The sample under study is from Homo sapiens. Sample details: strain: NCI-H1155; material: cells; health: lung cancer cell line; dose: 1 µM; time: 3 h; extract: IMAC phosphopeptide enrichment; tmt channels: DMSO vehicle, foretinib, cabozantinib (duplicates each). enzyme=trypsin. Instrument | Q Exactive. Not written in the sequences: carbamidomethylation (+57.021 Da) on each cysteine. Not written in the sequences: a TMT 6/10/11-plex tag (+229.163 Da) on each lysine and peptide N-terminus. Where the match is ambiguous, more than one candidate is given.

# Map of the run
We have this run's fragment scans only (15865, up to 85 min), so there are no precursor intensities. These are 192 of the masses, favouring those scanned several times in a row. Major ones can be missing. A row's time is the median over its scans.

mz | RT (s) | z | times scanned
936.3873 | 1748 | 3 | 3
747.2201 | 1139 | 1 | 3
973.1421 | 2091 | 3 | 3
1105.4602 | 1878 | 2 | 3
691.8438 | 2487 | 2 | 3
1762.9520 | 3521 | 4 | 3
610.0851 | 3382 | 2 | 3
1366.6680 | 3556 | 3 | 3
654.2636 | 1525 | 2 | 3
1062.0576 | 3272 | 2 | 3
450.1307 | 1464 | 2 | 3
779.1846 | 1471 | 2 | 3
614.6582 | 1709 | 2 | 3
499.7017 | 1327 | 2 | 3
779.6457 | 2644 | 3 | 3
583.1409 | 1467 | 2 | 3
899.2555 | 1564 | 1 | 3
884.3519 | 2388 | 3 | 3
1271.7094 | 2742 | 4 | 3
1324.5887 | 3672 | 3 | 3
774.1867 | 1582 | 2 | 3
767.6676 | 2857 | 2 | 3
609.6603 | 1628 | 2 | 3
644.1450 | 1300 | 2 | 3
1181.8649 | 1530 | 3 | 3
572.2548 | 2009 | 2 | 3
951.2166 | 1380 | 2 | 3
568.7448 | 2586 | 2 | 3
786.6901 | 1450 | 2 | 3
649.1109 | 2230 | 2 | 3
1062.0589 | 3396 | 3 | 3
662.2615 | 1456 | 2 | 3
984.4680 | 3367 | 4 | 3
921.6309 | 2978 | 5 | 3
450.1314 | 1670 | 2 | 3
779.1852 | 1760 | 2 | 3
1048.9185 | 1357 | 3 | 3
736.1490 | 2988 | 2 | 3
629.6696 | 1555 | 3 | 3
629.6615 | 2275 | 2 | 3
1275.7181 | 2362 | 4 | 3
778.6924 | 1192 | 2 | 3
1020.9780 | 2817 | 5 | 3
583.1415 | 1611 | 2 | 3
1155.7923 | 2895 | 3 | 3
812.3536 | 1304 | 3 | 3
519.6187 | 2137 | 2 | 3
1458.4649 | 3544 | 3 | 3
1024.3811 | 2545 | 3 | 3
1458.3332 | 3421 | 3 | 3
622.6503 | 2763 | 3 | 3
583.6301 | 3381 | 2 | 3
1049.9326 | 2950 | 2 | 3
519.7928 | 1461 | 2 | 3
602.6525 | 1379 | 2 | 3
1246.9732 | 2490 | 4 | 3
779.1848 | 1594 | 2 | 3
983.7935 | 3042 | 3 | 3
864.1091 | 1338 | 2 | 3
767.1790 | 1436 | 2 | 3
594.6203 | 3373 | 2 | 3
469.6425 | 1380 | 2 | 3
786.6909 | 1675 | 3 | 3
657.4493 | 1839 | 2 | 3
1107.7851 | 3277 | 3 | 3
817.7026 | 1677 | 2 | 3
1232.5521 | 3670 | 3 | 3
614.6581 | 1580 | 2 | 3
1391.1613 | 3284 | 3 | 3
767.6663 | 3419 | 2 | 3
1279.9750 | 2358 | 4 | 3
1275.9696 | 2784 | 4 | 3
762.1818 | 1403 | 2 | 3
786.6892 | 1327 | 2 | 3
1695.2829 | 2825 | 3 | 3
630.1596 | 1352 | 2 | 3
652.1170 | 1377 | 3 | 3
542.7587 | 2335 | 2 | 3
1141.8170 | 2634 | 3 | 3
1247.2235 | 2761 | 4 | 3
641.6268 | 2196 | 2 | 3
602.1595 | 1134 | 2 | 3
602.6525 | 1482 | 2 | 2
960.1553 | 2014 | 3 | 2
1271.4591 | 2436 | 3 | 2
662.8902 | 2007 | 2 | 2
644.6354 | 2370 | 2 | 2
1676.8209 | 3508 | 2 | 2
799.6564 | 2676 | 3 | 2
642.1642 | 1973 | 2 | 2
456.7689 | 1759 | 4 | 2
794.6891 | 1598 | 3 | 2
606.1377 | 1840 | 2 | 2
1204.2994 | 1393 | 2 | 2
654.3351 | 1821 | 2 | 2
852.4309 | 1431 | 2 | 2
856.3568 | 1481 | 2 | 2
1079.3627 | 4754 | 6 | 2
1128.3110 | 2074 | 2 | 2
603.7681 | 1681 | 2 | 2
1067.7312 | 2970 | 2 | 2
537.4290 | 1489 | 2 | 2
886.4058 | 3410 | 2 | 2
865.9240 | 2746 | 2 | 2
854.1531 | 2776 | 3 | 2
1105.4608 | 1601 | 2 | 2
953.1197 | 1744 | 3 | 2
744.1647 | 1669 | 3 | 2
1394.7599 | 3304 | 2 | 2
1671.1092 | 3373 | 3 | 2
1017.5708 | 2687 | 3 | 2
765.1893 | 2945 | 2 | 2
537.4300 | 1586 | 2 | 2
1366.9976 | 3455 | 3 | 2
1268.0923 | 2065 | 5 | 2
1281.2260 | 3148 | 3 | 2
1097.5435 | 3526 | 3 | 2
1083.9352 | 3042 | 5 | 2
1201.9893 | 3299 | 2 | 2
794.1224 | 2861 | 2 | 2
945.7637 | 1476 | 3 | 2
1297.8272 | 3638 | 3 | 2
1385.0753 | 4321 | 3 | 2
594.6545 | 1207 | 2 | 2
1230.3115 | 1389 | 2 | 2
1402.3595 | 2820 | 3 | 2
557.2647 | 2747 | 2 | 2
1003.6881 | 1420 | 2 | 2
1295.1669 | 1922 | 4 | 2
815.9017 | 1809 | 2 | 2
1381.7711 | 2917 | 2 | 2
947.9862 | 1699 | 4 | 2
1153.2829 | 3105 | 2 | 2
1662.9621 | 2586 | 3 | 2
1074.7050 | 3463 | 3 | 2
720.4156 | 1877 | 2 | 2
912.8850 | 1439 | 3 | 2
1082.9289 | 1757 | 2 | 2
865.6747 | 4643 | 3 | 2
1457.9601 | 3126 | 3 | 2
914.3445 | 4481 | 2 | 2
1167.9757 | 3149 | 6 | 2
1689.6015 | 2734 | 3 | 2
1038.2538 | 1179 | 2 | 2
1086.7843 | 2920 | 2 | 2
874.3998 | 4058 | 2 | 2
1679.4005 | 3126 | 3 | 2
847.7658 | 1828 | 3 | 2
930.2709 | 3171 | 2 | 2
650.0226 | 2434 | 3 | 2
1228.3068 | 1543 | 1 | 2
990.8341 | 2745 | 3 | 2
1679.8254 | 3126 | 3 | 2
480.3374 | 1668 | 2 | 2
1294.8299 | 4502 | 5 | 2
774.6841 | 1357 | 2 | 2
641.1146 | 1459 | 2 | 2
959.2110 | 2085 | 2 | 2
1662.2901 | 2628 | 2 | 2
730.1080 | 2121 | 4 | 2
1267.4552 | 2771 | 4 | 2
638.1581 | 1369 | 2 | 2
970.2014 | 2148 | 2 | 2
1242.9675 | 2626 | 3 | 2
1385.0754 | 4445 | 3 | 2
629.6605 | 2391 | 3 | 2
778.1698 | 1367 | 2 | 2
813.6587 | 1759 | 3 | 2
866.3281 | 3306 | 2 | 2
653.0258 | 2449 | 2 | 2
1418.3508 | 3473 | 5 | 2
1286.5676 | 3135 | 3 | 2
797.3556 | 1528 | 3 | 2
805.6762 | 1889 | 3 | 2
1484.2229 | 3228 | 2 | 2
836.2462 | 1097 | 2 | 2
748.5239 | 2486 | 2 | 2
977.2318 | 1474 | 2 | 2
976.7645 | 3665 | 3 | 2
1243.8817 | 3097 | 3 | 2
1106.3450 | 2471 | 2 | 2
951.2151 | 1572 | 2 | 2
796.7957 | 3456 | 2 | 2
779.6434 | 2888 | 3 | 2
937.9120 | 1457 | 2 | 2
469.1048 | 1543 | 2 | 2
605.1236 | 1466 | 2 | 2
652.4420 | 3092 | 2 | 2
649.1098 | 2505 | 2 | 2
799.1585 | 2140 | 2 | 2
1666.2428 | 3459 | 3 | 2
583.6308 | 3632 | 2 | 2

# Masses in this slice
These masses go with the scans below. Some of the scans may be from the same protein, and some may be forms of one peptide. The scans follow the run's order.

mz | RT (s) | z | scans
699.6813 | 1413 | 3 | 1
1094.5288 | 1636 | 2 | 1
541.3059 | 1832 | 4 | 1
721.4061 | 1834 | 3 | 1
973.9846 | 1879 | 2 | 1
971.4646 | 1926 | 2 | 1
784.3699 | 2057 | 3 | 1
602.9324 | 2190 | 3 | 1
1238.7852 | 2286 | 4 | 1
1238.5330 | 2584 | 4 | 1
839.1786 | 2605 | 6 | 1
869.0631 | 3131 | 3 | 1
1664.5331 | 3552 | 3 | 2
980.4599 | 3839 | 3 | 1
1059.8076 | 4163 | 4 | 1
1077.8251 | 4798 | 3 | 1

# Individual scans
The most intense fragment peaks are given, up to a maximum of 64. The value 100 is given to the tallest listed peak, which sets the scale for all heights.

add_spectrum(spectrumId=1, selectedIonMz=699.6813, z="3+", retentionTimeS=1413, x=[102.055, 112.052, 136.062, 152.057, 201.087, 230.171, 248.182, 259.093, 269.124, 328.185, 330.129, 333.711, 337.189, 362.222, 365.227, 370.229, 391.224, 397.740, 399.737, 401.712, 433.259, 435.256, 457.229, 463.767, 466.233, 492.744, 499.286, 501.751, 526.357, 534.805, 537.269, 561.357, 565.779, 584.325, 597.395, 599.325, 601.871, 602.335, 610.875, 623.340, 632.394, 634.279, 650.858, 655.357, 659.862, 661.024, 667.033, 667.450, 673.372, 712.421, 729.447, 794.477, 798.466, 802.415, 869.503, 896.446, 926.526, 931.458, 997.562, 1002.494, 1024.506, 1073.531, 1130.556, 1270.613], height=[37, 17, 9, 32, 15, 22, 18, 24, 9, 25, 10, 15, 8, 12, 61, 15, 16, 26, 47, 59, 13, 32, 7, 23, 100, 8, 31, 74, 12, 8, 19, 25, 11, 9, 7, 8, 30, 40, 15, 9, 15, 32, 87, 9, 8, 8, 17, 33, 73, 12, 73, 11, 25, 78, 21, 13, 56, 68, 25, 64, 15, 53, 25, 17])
Ion assignments: {"561.357": "y3 +KAN", "632.394": "y4 +A", "729.447": "y5 +P", "365.227": "y5^2", "896.446": "y6 +S[Phospho]", "1024.506": "y8 +GA", "602.335": "b4", "673.372": "b5 +A", "802.415": "b6 +E", "931.458": "b7 +E", "1002.494": "b8 +A", "1073.531": "b9 +A", "1130.556": "b10 +G", "712.421": "y5-17", "798.466": "y6-98", "399.737": "y6-98^2", "869.503": "y7-98", "435.256": "y7-98^2", "926.526": "y8-98", "463.767": "y8-98^2", "997.562": "y9-98", "499.286": "y9-98^2", "534.805": "y10-98^2", "599.325": "y11-98^2", "584.325": "b4-18", "655.357": "b5-18", "1270.613": "b12-98", "201.087": "internal AE", "259.093": "internal EE", "330.129": "internal AEE", "526.357": "internal PAK", "597.395": "internal PAKA", "102.055": "imm. E", "230.171": "cleaved tag"}
Candidates:
1) GDVTAEEAAGAS[Phospho]PAKAN: 0.99

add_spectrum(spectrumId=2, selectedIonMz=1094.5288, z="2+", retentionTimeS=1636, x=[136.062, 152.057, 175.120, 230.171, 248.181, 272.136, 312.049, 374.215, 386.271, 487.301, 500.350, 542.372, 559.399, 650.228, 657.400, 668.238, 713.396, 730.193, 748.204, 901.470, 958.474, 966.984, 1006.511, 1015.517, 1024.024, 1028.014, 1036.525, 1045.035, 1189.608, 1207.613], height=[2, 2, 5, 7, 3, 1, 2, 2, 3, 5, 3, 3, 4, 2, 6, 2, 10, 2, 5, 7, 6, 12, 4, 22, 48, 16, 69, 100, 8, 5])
Ion assignments: {"175.120": "y1 +R", "374.215": "y3 +AQ", "487.301": "y4 +L", "713.396": "y6 +PE", "386.271": "b1 +R", "542.372": "b2 +R", "657.400": "b3 +D", "901.470": "b5 +ED", "1189.608": "y10-98", "958.474": "b14-98^2", "230.171": "cleaved tag"}
Candidates:
1) RRDEDMLYS[Phospho]PELAQR: 0.99

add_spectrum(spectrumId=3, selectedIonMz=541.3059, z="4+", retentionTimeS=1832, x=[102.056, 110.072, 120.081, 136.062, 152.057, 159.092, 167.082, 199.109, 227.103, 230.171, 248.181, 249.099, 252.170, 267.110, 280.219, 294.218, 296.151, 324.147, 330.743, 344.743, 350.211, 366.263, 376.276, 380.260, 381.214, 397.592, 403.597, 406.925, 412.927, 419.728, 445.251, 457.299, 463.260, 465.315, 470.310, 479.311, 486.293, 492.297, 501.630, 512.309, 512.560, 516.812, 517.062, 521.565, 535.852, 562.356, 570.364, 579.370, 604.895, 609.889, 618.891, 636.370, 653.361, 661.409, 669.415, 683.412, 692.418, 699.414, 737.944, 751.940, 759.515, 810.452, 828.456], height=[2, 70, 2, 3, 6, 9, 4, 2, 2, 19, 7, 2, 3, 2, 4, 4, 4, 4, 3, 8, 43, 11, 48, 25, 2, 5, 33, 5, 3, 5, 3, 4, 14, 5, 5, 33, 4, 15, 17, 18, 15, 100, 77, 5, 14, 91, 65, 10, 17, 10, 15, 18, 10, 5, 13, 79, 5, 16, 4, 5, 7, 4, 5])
Ion assignments: {"376.276": "y1 +K", "562.356": "y2 +W", "699.414": "y3 +H", "350.211": "y3^2", "828.456": "y4 +E", "463.260": "y5^2 +P", "294.218": "b1^2 +K", "344.743": "b2^2 +T", "759.515": "b3 +A", "380.260": "b3^2", "479.311": "b5^2 +PT", "535.852": "b6^2 +L", "810.452": "y4-18", "653.361": "y9-98^2", "470.310": "b5-18^2", "570.364": "b7-98^2", "618.891": "b8-98^2", "683.412": "b9-98^2", "751.940": "b10-98^2", "516.812": "prec-98^4", "199.109": "internal PT", "227.103": "internal PE", "249.099": "internal EH-18", "267.110": "internal EH", "296.151": "internal HW-28", "324.147": "internal HW", "102.056": "imm. E", "110.072": "imm. H", "159.092": "imm. W", "230.171": "cleaved tag", "517.062": "prec-98^4 13C"}
Candidates:
1) KTAPTLS[Phospho]PEHWK: 0.98

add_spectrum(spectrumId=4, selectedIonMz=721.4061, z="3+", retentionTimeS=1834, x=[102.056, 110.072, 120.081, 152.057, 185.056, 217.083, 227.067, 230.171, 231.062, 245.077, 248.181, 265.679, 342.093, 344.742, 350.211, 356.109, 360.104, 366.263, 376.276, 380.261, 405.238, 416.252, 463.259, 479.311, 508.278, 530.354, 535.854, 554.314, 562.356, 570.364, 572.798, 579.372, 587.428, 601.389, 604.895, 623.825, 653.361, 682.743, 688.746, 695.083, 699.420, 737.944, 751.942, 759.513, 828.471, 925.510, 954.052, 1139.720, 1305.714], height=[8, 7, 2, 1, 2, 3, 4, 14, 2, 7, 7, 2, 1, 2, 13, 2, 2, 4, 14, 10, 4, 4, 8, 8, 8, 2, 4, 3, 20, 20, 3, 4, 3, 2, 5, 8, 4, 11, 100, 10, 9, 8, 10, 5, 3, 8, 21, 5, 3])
The same neutral mass as scan 3, in a different charge state and at about the same time. Recurring here: that scan's b3^2, b5^2, b6^2, y1, y2, y3, y3^2 and y5^2.
Ion assignments: {"376.276": "y1 +K", "562.356": "y2 +W", "699.420": "y3 +H", "350.211": "y3^2", "925.510": "y5 +PE", "463.259": "y5^2", "587.428": "b1 +K", "344.742": "b2^2 +T", "759.513": "b3 +A", "380.261": "b3^2", "479.311": "b5^2 +PT", "535.854": "b6^2 +L", "554.314": "y7-98^2", "1305.714": "y9-98", "653.361": "y9-98^2", "1139.720": "b7-98", "570.364": "b7-98^2", "751.942": "b10-98^2", "688.746": "prec-98^3", "102.056": "imm. E", "110.072": "imm. H", "230.171": "cleaved tag"}
Candidates:
1) KTAPTLS[Phospho]PEHWK: 0.99

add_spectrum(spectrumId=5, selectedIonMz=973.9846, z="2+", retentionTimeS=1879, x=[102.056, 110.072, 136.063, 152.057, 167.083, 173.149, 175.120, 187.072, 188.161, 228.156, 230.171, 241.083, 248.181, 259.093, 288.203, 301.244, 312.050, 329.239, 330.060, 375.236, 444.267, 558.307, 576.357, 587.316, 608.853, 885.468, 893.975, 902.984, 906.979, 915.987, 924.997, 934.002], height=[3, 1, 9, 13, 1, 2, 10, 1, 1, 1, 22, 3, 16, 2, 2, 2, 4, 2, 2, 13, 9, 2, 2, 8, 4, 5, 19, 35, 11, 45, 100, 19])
Ion assignments: {"175.120": "y1 +R", "288.203": "y2 +L", "375.236": "y3 +S", "587.316": "y5 +PD", "329.239": "b1 +V", "444.267": "b2 +D", "558.307": "b3 +N", "301.244": "a1", "230.171": "cleaved tag"}
Candidates:
1) VDNLTYRTS[Phospho]PDSLR isolated at M+1: 0.70
2) VDNLT[Phospho]YRTSPDSLR isolated at M+1: 0.10
3) VDNLTYRT[Phospho]SPDSLR isolated at M+1: 0.05

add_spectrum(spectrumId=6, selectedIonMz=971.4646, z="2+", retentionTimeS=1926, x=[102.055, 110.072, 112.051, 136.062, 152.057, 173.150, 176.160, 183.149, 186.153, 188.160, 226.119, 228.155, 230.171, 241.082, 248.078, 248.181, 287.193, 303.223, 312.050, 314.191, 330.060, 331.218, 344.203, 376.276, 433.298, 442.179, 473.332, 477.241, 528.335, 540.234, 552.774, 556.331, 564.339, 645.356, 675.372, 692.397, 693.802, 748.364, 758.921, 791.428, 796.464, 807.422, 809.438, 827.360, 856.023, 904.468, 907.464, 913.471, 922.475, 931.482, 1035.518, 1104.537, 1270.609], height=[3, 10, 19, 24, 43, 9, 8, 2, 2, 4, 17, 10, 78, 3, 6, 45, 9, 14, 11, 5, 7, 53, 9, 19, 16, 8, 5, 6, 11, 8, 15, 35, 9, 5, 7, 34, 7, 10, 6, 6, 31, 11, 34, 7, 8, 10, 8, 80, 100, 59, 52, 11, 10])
Ion assignments: {"376.276": "y1 +K", "433.298": "y2 +G", "564.339": "y3 +M", "692.397": "y4 +Q", "807.422": "y5 +D", "1035.518": "y7 +PM", "693.802": "y10^2 +PSS[Phospho]", "331.218": "b1 +T", "556.331": "b3 +PQ", "675.372": "y4-17", "1104.537": "y8-98", "552.774": "y8-98^2", "809.438": "b6-98", "303.223": "a1", "528.335": "a3", "922.475": "prec-98^2", "226.119": "internal PQ", "230.171": "cleaved tag"}
Candidates:
1) TPQPSS[Phospho]PMDQMGK: 0.95

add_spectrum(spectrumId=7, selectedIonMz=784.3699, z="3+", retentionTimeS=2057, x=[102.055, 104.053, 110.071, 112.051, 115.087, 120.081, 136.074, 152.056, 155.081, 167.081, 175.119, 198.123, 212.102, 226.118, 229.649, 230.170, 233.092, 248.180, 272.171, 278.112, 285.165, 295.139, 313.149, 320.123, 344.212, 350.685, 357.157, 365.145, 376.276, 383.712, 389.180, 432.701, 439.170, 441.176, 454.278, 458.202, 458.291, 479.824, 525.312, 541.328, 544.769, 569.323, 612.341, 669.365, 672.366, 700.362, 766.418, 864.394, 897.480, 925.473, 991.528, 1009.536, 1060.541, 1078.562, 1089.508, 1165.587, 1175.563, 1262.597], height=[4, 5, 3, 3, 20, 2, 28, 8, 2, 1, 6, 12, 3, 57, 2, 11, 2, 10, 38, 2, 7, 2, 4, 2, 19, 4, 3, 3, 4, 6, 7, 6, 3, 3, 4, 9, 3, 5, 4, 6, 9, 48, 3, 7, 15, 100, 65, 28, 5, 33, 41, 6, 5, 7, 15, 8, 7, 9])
Ion assignments: {"175.119": "y1 +R", "272.171": "y2 +P", "439.170": "y3 +S[Phospho]", "864.394": "y8", "432.701": "y8^2", "1089.508": "y10 +PQ", "344.212": "b1 +N", "569.323": "b3 +PQ", "700.362": "b4 +M", "925.473": "b6 +PQ", "1175.563": "b8 +YS", "1262.597": "b9 +S", "454.278": "y4-98", "525.312": "y5-98", "612.341": "y6-98", "669.365": "y7-98", "766.418": "y8-98", "383.712": "y8-98^2", "991.528": "y10-98", "1078.562": "y11-98", "1165.587": "y12-98", "541.328": "a3", "672.366": "a4", "897.480": "a6", "155.081": "internal PG", "198.123": "internal PQ-28", "226.118": "internal PQ", "295.139": "internal SPQ-18", "313.149": "internal SPQ", "357.157": "internal PQM", "389.180": "internal PQY", "104.053": "imm. M", "136.074": "imm. Y", "230.170": "cleaved tag"}
Candidates:
1) NPQMPQYSSPQPGSALS[Phospho]PR: 0.99

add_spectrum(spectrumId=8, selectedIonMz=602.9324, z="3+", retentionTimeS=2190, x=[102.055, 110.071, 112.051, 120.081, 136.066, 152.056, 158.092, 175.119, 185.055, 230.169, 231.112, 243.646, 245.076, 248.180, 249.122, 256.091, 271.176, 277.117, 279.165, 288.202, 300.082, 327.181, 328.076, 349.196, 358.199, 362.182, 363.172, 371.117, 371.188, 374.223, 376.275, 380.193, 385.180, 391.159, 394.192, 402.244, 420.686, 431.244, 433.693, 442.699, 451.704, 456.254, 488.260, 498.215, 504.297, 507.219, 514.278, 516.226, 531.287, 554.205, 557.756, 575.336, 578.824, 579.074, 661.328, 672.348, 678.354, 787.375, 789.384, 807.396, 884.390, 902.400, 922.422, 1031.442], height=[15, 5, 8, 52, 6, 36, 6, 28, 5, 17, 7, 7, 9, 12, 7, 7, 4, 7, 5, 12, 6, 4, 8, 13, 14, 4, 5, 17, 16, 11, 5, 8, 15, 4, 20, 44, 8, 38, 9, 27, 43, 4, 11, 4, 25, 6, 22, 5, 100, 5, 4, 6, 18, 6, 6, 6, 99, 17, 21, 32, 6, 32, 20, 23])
Ion assignments: {"175.119": "y1 +R", "288.202": "y2 +L", "402.244": "y3 +N", "531.287": "y4 +E", "678.354": "y5 +F", "807.396": "y6 +E", "922.422": "y7 +D", "374.223": "b2 +GS", "431.244": "b3 +G", "158.092": "y1-17", "271.176": "y2-17", "661.328": "y5-17", "789.384": "y6-18", "514.278": "b4-18", "672.348": "b6-98", "787.375": "b7-98", "902.400": "b8-98", "1031.442": "b9-98", "245.076": "internal DE", "249.122": "internal EF-28", "277.117": "internal EF", "391.159": "internal FEN", "102.055": "imm. E", "120.081": "imm. F", "230.169": "cleaved tag"}
Candidates:
1) GSGTAS[Phospho]DDEFENLR: 0.65
2) GSGT[Phospho]ASDDEFENLR: 0.35

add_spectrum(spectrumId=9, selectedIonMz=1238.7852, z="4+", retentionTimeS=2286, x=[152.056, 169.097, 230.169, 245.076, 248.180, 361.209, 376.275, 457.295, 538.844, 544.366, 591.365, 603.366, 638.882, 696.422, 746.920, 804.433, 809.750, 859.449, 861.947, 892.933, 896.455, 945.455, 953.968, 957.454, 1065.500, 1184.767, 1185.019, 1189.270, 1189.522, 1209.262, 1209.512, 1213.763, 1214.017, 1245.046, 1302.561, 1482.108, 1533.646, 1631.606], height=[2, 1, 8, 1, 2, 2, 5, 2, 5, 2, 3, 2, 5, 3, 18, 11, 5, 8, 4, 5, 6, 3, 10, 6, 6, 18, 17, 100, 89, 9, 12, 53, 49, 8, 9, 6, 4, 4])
Ion assignments: {"376.275": "y1 +K", "591.365": "y3 +SQ", "538.844": "y5^2 +KQ", "603.366": "y6^2 +E", "638.882": "y7^2 +A", "746.920": "y9^2 +SE", "804.433": "y10^2 +D", "861.947": "y11^2 +D", "361.209": "b1 +M", "859.449": "b6", "892.933": "b14^2", "957.454": "b15^2 +E", "896.455": "y12-98^2", "953.968": "y13-98^2", "1065.500": "b17-98^2", "1245.046": "b20-98^2", "1302.561": "b21-98^2", "1482.108": "b24-98^2", "230.169": "cleaved tag"}
Candidates:
1) MAGQEIPEEGREVEEFS[Phospho]EDDDEDDS[Phospho]DDSEAEKQSQK isolated at M+2: 0.90

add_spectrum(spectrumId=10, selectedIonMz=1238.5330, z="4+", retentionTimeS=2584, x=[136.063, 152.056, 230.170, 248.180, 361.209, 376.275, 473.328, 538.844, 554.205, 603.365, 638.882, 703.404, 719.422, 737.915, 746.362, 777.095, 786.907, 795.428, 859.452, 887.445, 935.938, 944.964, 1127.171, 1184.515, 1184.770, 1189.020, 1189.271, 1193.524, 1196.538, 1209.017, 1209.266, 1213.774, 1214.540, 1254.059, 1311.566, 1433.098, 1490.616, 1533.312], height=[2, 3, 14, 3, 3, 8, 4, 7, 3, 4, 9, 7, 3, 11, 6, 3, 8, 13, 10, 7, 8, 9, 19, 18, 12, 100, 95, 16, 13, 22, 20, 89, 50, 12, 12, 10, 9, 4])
Ion assignments: {"376.275": "y1 +K", "719.422": "y4 +QSQ", "538.844": "y5^2 +K", "603.365": "y6^2 +E", "638.882": "y7^2 +A", "703.404": "y8^2 +E", "786.907": "y9^2 +S[Phospho]", "361.209": "b1 +M", "746.362": "b5", "859.452": "b6 +I", "1196.538": "b19^2", "1254.059": "b20^2 +D", "1311.566": "b21^2 +D", "737.915": "y9-98^2", "795.428": "y10-98^2", "1213.774": "prec-98^4", "230.170": "cleaved tag"}
Candidates:
1) MAGQEIPEEGREVEEFSEDDDEDDS[Phospho]DDS[Phospho]EAEKQSQK isolated at M+1: 0.90

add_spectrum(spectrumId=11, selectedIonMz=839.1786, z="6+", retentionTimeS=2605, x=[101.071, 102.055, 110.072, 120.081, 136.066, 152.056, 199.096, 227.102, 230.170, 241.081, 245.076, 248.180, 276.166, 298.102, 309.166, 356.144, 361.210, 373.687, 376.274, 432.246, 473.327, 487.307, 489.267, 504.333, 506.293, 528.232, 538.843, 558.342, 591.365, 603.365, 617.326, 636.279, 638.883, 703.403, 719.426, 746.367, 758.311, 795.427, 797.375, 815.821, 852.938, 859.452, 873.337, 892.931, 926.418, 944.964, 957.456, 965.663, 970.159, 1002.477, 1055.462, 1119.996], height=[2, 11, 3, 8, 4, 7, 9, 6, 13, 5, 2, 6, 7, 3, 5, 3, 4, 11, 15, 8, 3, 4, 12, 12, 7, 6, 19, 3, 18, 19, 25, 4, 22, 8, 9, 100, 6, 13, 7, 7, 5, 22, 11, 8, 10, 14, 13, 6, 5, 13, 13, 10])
Ion assignments: {"376.274": "y1 +K", "504.333": "y2 +Q", "591.365": "y3 +S", "719.426": "y4 +Q", "538.843": "y5^2 +K", "603.365": "y6^2 +E", "638.883": "y7^2 +A", "703.403": "y8^2 +E", "361.210": "b1 +M", "432.246": "b2 +A", "489.267": "b3 +G", "617.326": "b4 +Q", "746.367": "b5 +E", "859.452": "b6 +I", "892.931": "b14^2", "957.456": "b15^2 +E", "487.307": "y2-17", "795.427": "y10-98^2", "852.938": "y11-98^2", "227.102": "internal PE", "245.076": "internal ED", "356.144": "internal PEE", "558.342": "internal AEK", "101.071": "imm. Q", "102.055": "imm. E", "120.081": "imm. F", "230.170": "cleaved tag"}
Candidates:
1) MAGQEIPEEGREVEEFS[Phospho]EDDDEDDS[Phospho]DDS[Phospho]EAEKQSQK: 0.80

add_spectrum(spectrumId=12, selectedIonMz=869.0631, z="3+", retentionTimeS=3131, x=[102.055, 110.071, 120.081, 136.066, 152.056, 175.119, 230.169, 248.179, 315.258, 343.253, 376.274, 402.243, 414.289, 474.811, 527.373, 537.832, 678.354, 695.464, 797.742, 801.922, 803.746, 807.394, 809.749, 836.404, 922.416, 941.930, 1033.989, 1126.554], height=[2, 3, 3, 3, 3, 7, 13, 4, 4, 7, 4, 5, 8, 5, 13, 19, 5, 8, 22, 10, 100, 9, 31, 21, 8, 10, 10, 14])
Ion assignments: {"175.119": "y1 +R", "402.243": "y3 +NL", "678.354": "y5 +FE", "807.394": "y6 +E", "922.416": "y7 +D", "343.253": "b1 +I", "414.289": "b2 +A", "527.373": "b3 +L", "695.464": "b5 +PA", "474.811": "b7^2 +PR", "537.832": "b9-98^2", "315.258": "a1", "836.404": "prec-98^3", "102.055": "imm. E", "120.081": "imm. F", "230.169": "cleaved tag"}
Candidates:
1) IALPAPRGS[Phospho]GTAS[Phospho]DDEFENLR: 0.75
2) IALPAPRGS[Phospho]GT[Phospho]ASDDEFENLR: 0.20

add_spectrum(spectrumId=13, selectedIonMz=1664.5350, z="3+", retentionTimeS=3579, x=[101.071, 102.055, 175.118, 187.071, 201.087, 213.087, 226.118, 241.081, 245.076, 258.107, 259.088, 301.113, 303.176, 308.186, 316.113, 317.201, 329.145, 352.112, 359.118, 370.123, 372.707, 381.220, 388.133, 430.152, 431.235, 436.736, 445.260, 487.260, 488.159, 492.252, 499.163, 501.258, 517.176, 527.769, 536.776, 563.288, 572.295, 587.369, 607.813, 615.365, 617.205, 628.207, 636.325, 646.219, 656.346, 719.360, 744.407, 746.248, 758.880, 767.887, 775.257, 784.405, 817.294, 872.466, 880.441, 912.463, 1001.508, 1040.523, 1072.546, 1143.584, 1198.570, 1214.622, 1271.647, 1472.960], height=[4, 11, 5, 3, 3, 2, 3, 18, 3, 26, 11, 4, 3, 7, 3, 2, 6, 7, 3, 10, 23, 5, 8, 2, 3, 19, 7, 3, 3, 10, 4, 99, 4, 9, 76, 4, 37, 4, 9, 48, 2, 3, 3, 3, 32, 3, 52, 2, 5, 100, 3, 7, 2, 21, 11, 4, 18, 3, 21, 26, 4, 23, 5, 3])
Ion assignments: {"872.466": "b6", "436.736": "b6^2", "1001.508": "b7 +E", "501.258": "b7^2", "784.405": "b5-17", "492.252": "b7-18^2"}
Candidates:
1) REGQTAEVPNLWSVDGEVTVAEQKPGEIAEELASSYERK isolated at M+2: 0.35
2) REGQTAEVPN[Deamidated]LWSVDGEVTVAEQKPGEIAEELASSYERK isolated at M+1: 0.15
3) REGQTAEVPNLWSVDGEVTVAEQ[Deamidated]KPGEIAEELASSYERK isolated at M+1: 0.05

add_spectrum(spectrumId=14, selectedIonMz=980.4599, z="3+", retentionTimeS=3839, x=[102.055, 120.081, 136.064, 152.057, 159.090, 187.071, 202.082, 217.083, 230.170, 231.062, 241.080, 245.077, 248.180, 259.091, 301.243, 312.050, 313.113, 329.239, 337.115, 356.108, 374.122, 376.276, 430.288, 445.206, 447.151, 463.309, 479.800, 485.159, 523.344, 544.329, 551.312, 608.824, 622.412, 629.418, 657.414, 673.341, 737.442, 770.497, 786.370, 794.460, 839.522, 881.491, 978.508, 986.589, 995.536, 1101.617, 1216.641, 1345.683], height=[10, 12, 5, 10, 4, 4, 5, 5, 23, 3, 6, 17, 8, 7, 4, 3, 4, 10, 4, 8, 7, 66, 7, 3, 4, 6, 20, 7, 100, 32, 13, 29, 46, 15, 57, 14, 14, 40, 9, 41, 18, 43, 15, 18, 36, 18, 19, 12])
Ion assignments: {"376.276": "y1 +K", "523.344": "y2 +F", "622.412": "y3 +V", "737.442": "y4 +D", "794.460": "y5 +G", "881.491": "y6 +S", "995.536": "y7 +N", "329.239": "b1 +V", "430.288": "b2 +T", "544.329": "b3 +N", "657.414": "b4 +I", "770.497": "b5 +I", "978.508": "y7-17", "839.522": "b6-98", "986.589": "b7-98", "1101.617": "b8-98", "1216.641": "b9-98", "1345.683": "b10-98", "301.243": "a1", "629.418": "a4", "202.082": "internal NS", "217.083": "internal DE-28", "231.062": "internal DD", "241.080": "internal EE-18", "245.077": "internal DE", "259.091": "internal EE", "356.108": "internal DEE-18", "374.122": "internal DEE", "102.055": "imm. E", "120.081": "imm. F", "230.170": "cleaved tag"}
Candidates:
1) VTNIIS[Phospho]FDDEEDEQNSGDVFK: 0.99

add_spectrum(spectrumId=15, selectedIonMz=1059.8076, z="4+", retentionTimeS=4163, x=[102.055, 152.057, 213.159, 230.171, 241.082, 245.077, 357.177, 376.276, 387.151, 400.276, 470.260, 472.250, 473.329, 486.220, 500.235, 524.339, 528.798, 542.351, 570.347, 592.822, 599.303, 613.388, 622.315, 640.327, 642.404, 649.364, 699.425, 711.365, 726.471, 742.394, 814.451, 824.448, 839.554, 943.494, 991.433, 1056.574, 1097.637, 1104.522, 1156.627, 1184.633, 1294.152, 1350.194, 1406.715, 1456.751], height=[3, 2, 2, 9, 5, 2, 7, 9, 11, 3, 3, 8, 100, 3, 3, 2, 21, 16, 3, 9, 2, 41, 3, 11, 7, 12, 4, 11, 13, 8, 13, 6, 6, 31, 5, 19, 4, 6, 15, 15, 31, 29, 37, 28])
Ion assignments: {"376.276": "y1 +K", "473.329": "y2 +P", "640.327": "y3 +S[Phospho]", "711.365": "y4 +A", "824.448": "y5 +L", "400.276": "b2 +AV", "642.404": "b4 +EL", "699.425": "b5 +G", "814.451": "b6 +D", "943.494": "b7 +E", "1056.574": "b8 +L", "1184.633": "b9 +Q", "1156.627": "b17^2", "1294.152": "b19^2 +CD", "542.351": "y3-98", "622.315": "y3-18", "613.388": "y4-98", "726.471": "y5-98", "839.554": "y6-98", "1097.637": "y8-98", "213.159": "internal LV", "245.077": "internal DE", "357.177": "internal QID", "387.151": "internal QEE", "470.260": "internal LQID", "486.220": "internal DELQ", "500.235": "internal QEEL", "102.055": "imm. E", "230.171": "cleaved tag"}
Candidates:
1) AVELGDELQIDAIDDQKCDILVQEELLAS[Phospho]PK isolated at M+1: 0.95

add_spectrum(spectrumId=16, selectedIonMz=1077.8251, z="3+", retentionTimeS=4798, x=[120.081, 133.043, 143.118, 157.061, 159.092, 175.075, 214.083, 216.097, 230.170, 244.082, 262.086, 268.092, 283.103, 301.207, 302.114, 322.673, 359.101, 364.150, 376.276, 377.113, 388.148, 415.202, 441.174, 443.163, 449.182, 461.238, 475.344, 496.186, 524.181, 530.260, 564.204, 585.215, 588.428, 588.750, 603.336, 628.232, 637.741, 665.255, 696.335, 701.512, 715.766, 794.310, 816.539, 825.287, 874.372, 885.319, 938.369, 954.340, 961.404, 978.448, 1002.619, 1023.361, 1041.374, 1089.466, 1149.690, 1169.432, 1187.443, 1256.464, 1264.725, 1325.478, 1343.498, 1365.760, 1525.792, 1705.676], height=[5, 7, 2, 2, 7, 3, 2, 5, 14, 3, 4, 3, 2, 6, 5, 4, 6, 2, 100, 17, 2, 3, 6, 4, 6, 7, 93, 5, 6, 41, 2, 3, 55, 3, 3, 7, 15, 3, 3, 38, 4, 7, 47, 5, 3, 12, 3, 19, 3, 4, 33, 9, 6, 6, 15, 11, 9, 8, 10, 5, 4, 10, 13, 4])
Ion assignments: {"376.276": "y1 +K", "475.344": "y2 +V", "588.428": "y3 +L", "701.512": "y4 +L", "816.539": "y5 +D", "1002.619": "y6 +W", "1149.690": "y7 +F", "1264.725": "y8 +D", "1365.760": "y9 +T", "1525.792": "y10 +C", "301.207": "b1 +A", "461.238": "b2 +C", "628.232": "b3 +S[Phospho]", "885.319": "b5 +PC", "1187.443": "b8 +SSQ", "1705.676": "b14", "530.260": "b3-98", "874.372": "b6-98", "954.340": "b6-18", "961.404": "b7-98", "1041.374": "b7-18", "1089.466": "b8-98", "1169.432": "b8-18", "1256.464": "b9-18", "1343.498": "b10-18", "216.097": "internal SQ", "262.086": "internal CT", "302.114": "internal WD", "359.101": "internal CTD-18", "364.150": "internal TDF", "377.113": "internal CTD", "449.182": "internal DFW", "524.181": "internal CTDF", "120.081": "imm. F", "133.043": "imm. C(cam)", "159.092": "imm. W", "230.170": "cleaved tag"}
Candidates:
1) ACS[Phospho]PCSSQSSSSGICTDFWDLLVK isolated at M+1: 0.99

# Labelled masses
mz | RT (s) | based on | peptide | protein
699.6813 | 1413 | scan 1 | GDVTAEEAAGAS[Phospho]PAKAN | MARCKSL1
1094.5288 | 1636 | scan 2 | RRDEDMLYS[Phospho]PELAQR | WBP11
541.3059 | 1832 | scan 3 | KTAPTLS[Phospho]PEHWK | CHAMP1
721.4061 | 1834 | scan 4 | KTAPTLS[Phospho]PEHWK | CHAMP1
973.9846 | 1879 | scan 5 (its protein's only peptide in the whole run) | VDNLTYRTS[Phospho]PDSLR isolated at M+1 (site uncertain) | SRSF8 (rests on one peptide)
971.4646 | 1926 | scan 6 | TPQPSS[Phospho]PMDQMGK | ARID1A
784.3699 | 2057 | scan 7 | NPQMPQYSSPQPGSALS[Phospho]PR | ARID1A
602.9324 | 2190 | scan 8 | GSGTAS[Phospho]DDEFENLR (site uncertain) | HUWE1
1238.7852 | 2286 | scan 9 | MAGQEIPEEGREVEEFS[Phospho]EDDDEDDS[Phospho]DDSEAEKQSQK isolated at M+2 | WBP11
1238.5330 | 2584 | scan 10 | MAGQEIPEEGREVEEFSEDDDEDDS[Phospho]DDS[Phospho]EAEKQSQK isolated at M+1 | WBP11
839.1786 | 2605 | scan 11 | MAGQEIPEEGREVEEFS[Phospho]EDDDEDDS[Phospho]DDS[Phospho]EAEKQSQK (uncertain) | WBP11, if the peptide is right
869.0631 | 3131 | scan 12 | IALPAPRGS[Phospho]GTAS[Phospho]DDEFENLR (site uncertain) | HUWE1
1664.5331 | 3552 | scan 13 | REGQTAEVPNLWSVDGEVTVAEQKPGEIAEELASSYERK isolated at M+2 (only a guess) | SNX29, if the peptide is right
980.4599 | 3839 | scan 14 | VTNIIS[Phospho]FDDEEDEQNSGDVFK | SNX29
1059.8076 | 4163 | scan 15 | AVELGDELQIDAIDDQKCDILVQEELLAS[Phospho]PK isolated at M+1 | CHAMP1
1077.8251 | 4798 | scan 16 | ACS[Phospho]PCSSQSSSSGICTDFWDLLVK isolated at M+1 | HUWE1

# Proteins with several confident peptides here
- Scans 2, 9 and 10: 2 peptides of WW domain-binding protein 11 (WBP11, Q9Y2W2). These scans cover residues 229-243 and 337-372 of its 641 residues. Scan 11 may belong here too.
- Scans 3, 4 and 15: 2 peptides of Chromosome alignment-maintaining phosphoprotein 1 (CHAMP1, Q96JM3). These scans cover residues 399-410 and 575-605 of its 812 residues.
- Scans 6 and 7: 2 peptides of AT-rich interactive domain-containing protein 1A (ARID1A, O14497). These scans cover residues 377-389 and 756-774 of its 2285 residues.
- Scans 8, 12 and 16: 3 peptides of E3 ubiquitin-protein ligase HUWE1 (HUWE1, Q7Z6Z7). These scans cover residues 1895-1915 and 3371-3394 of its 4374 residues.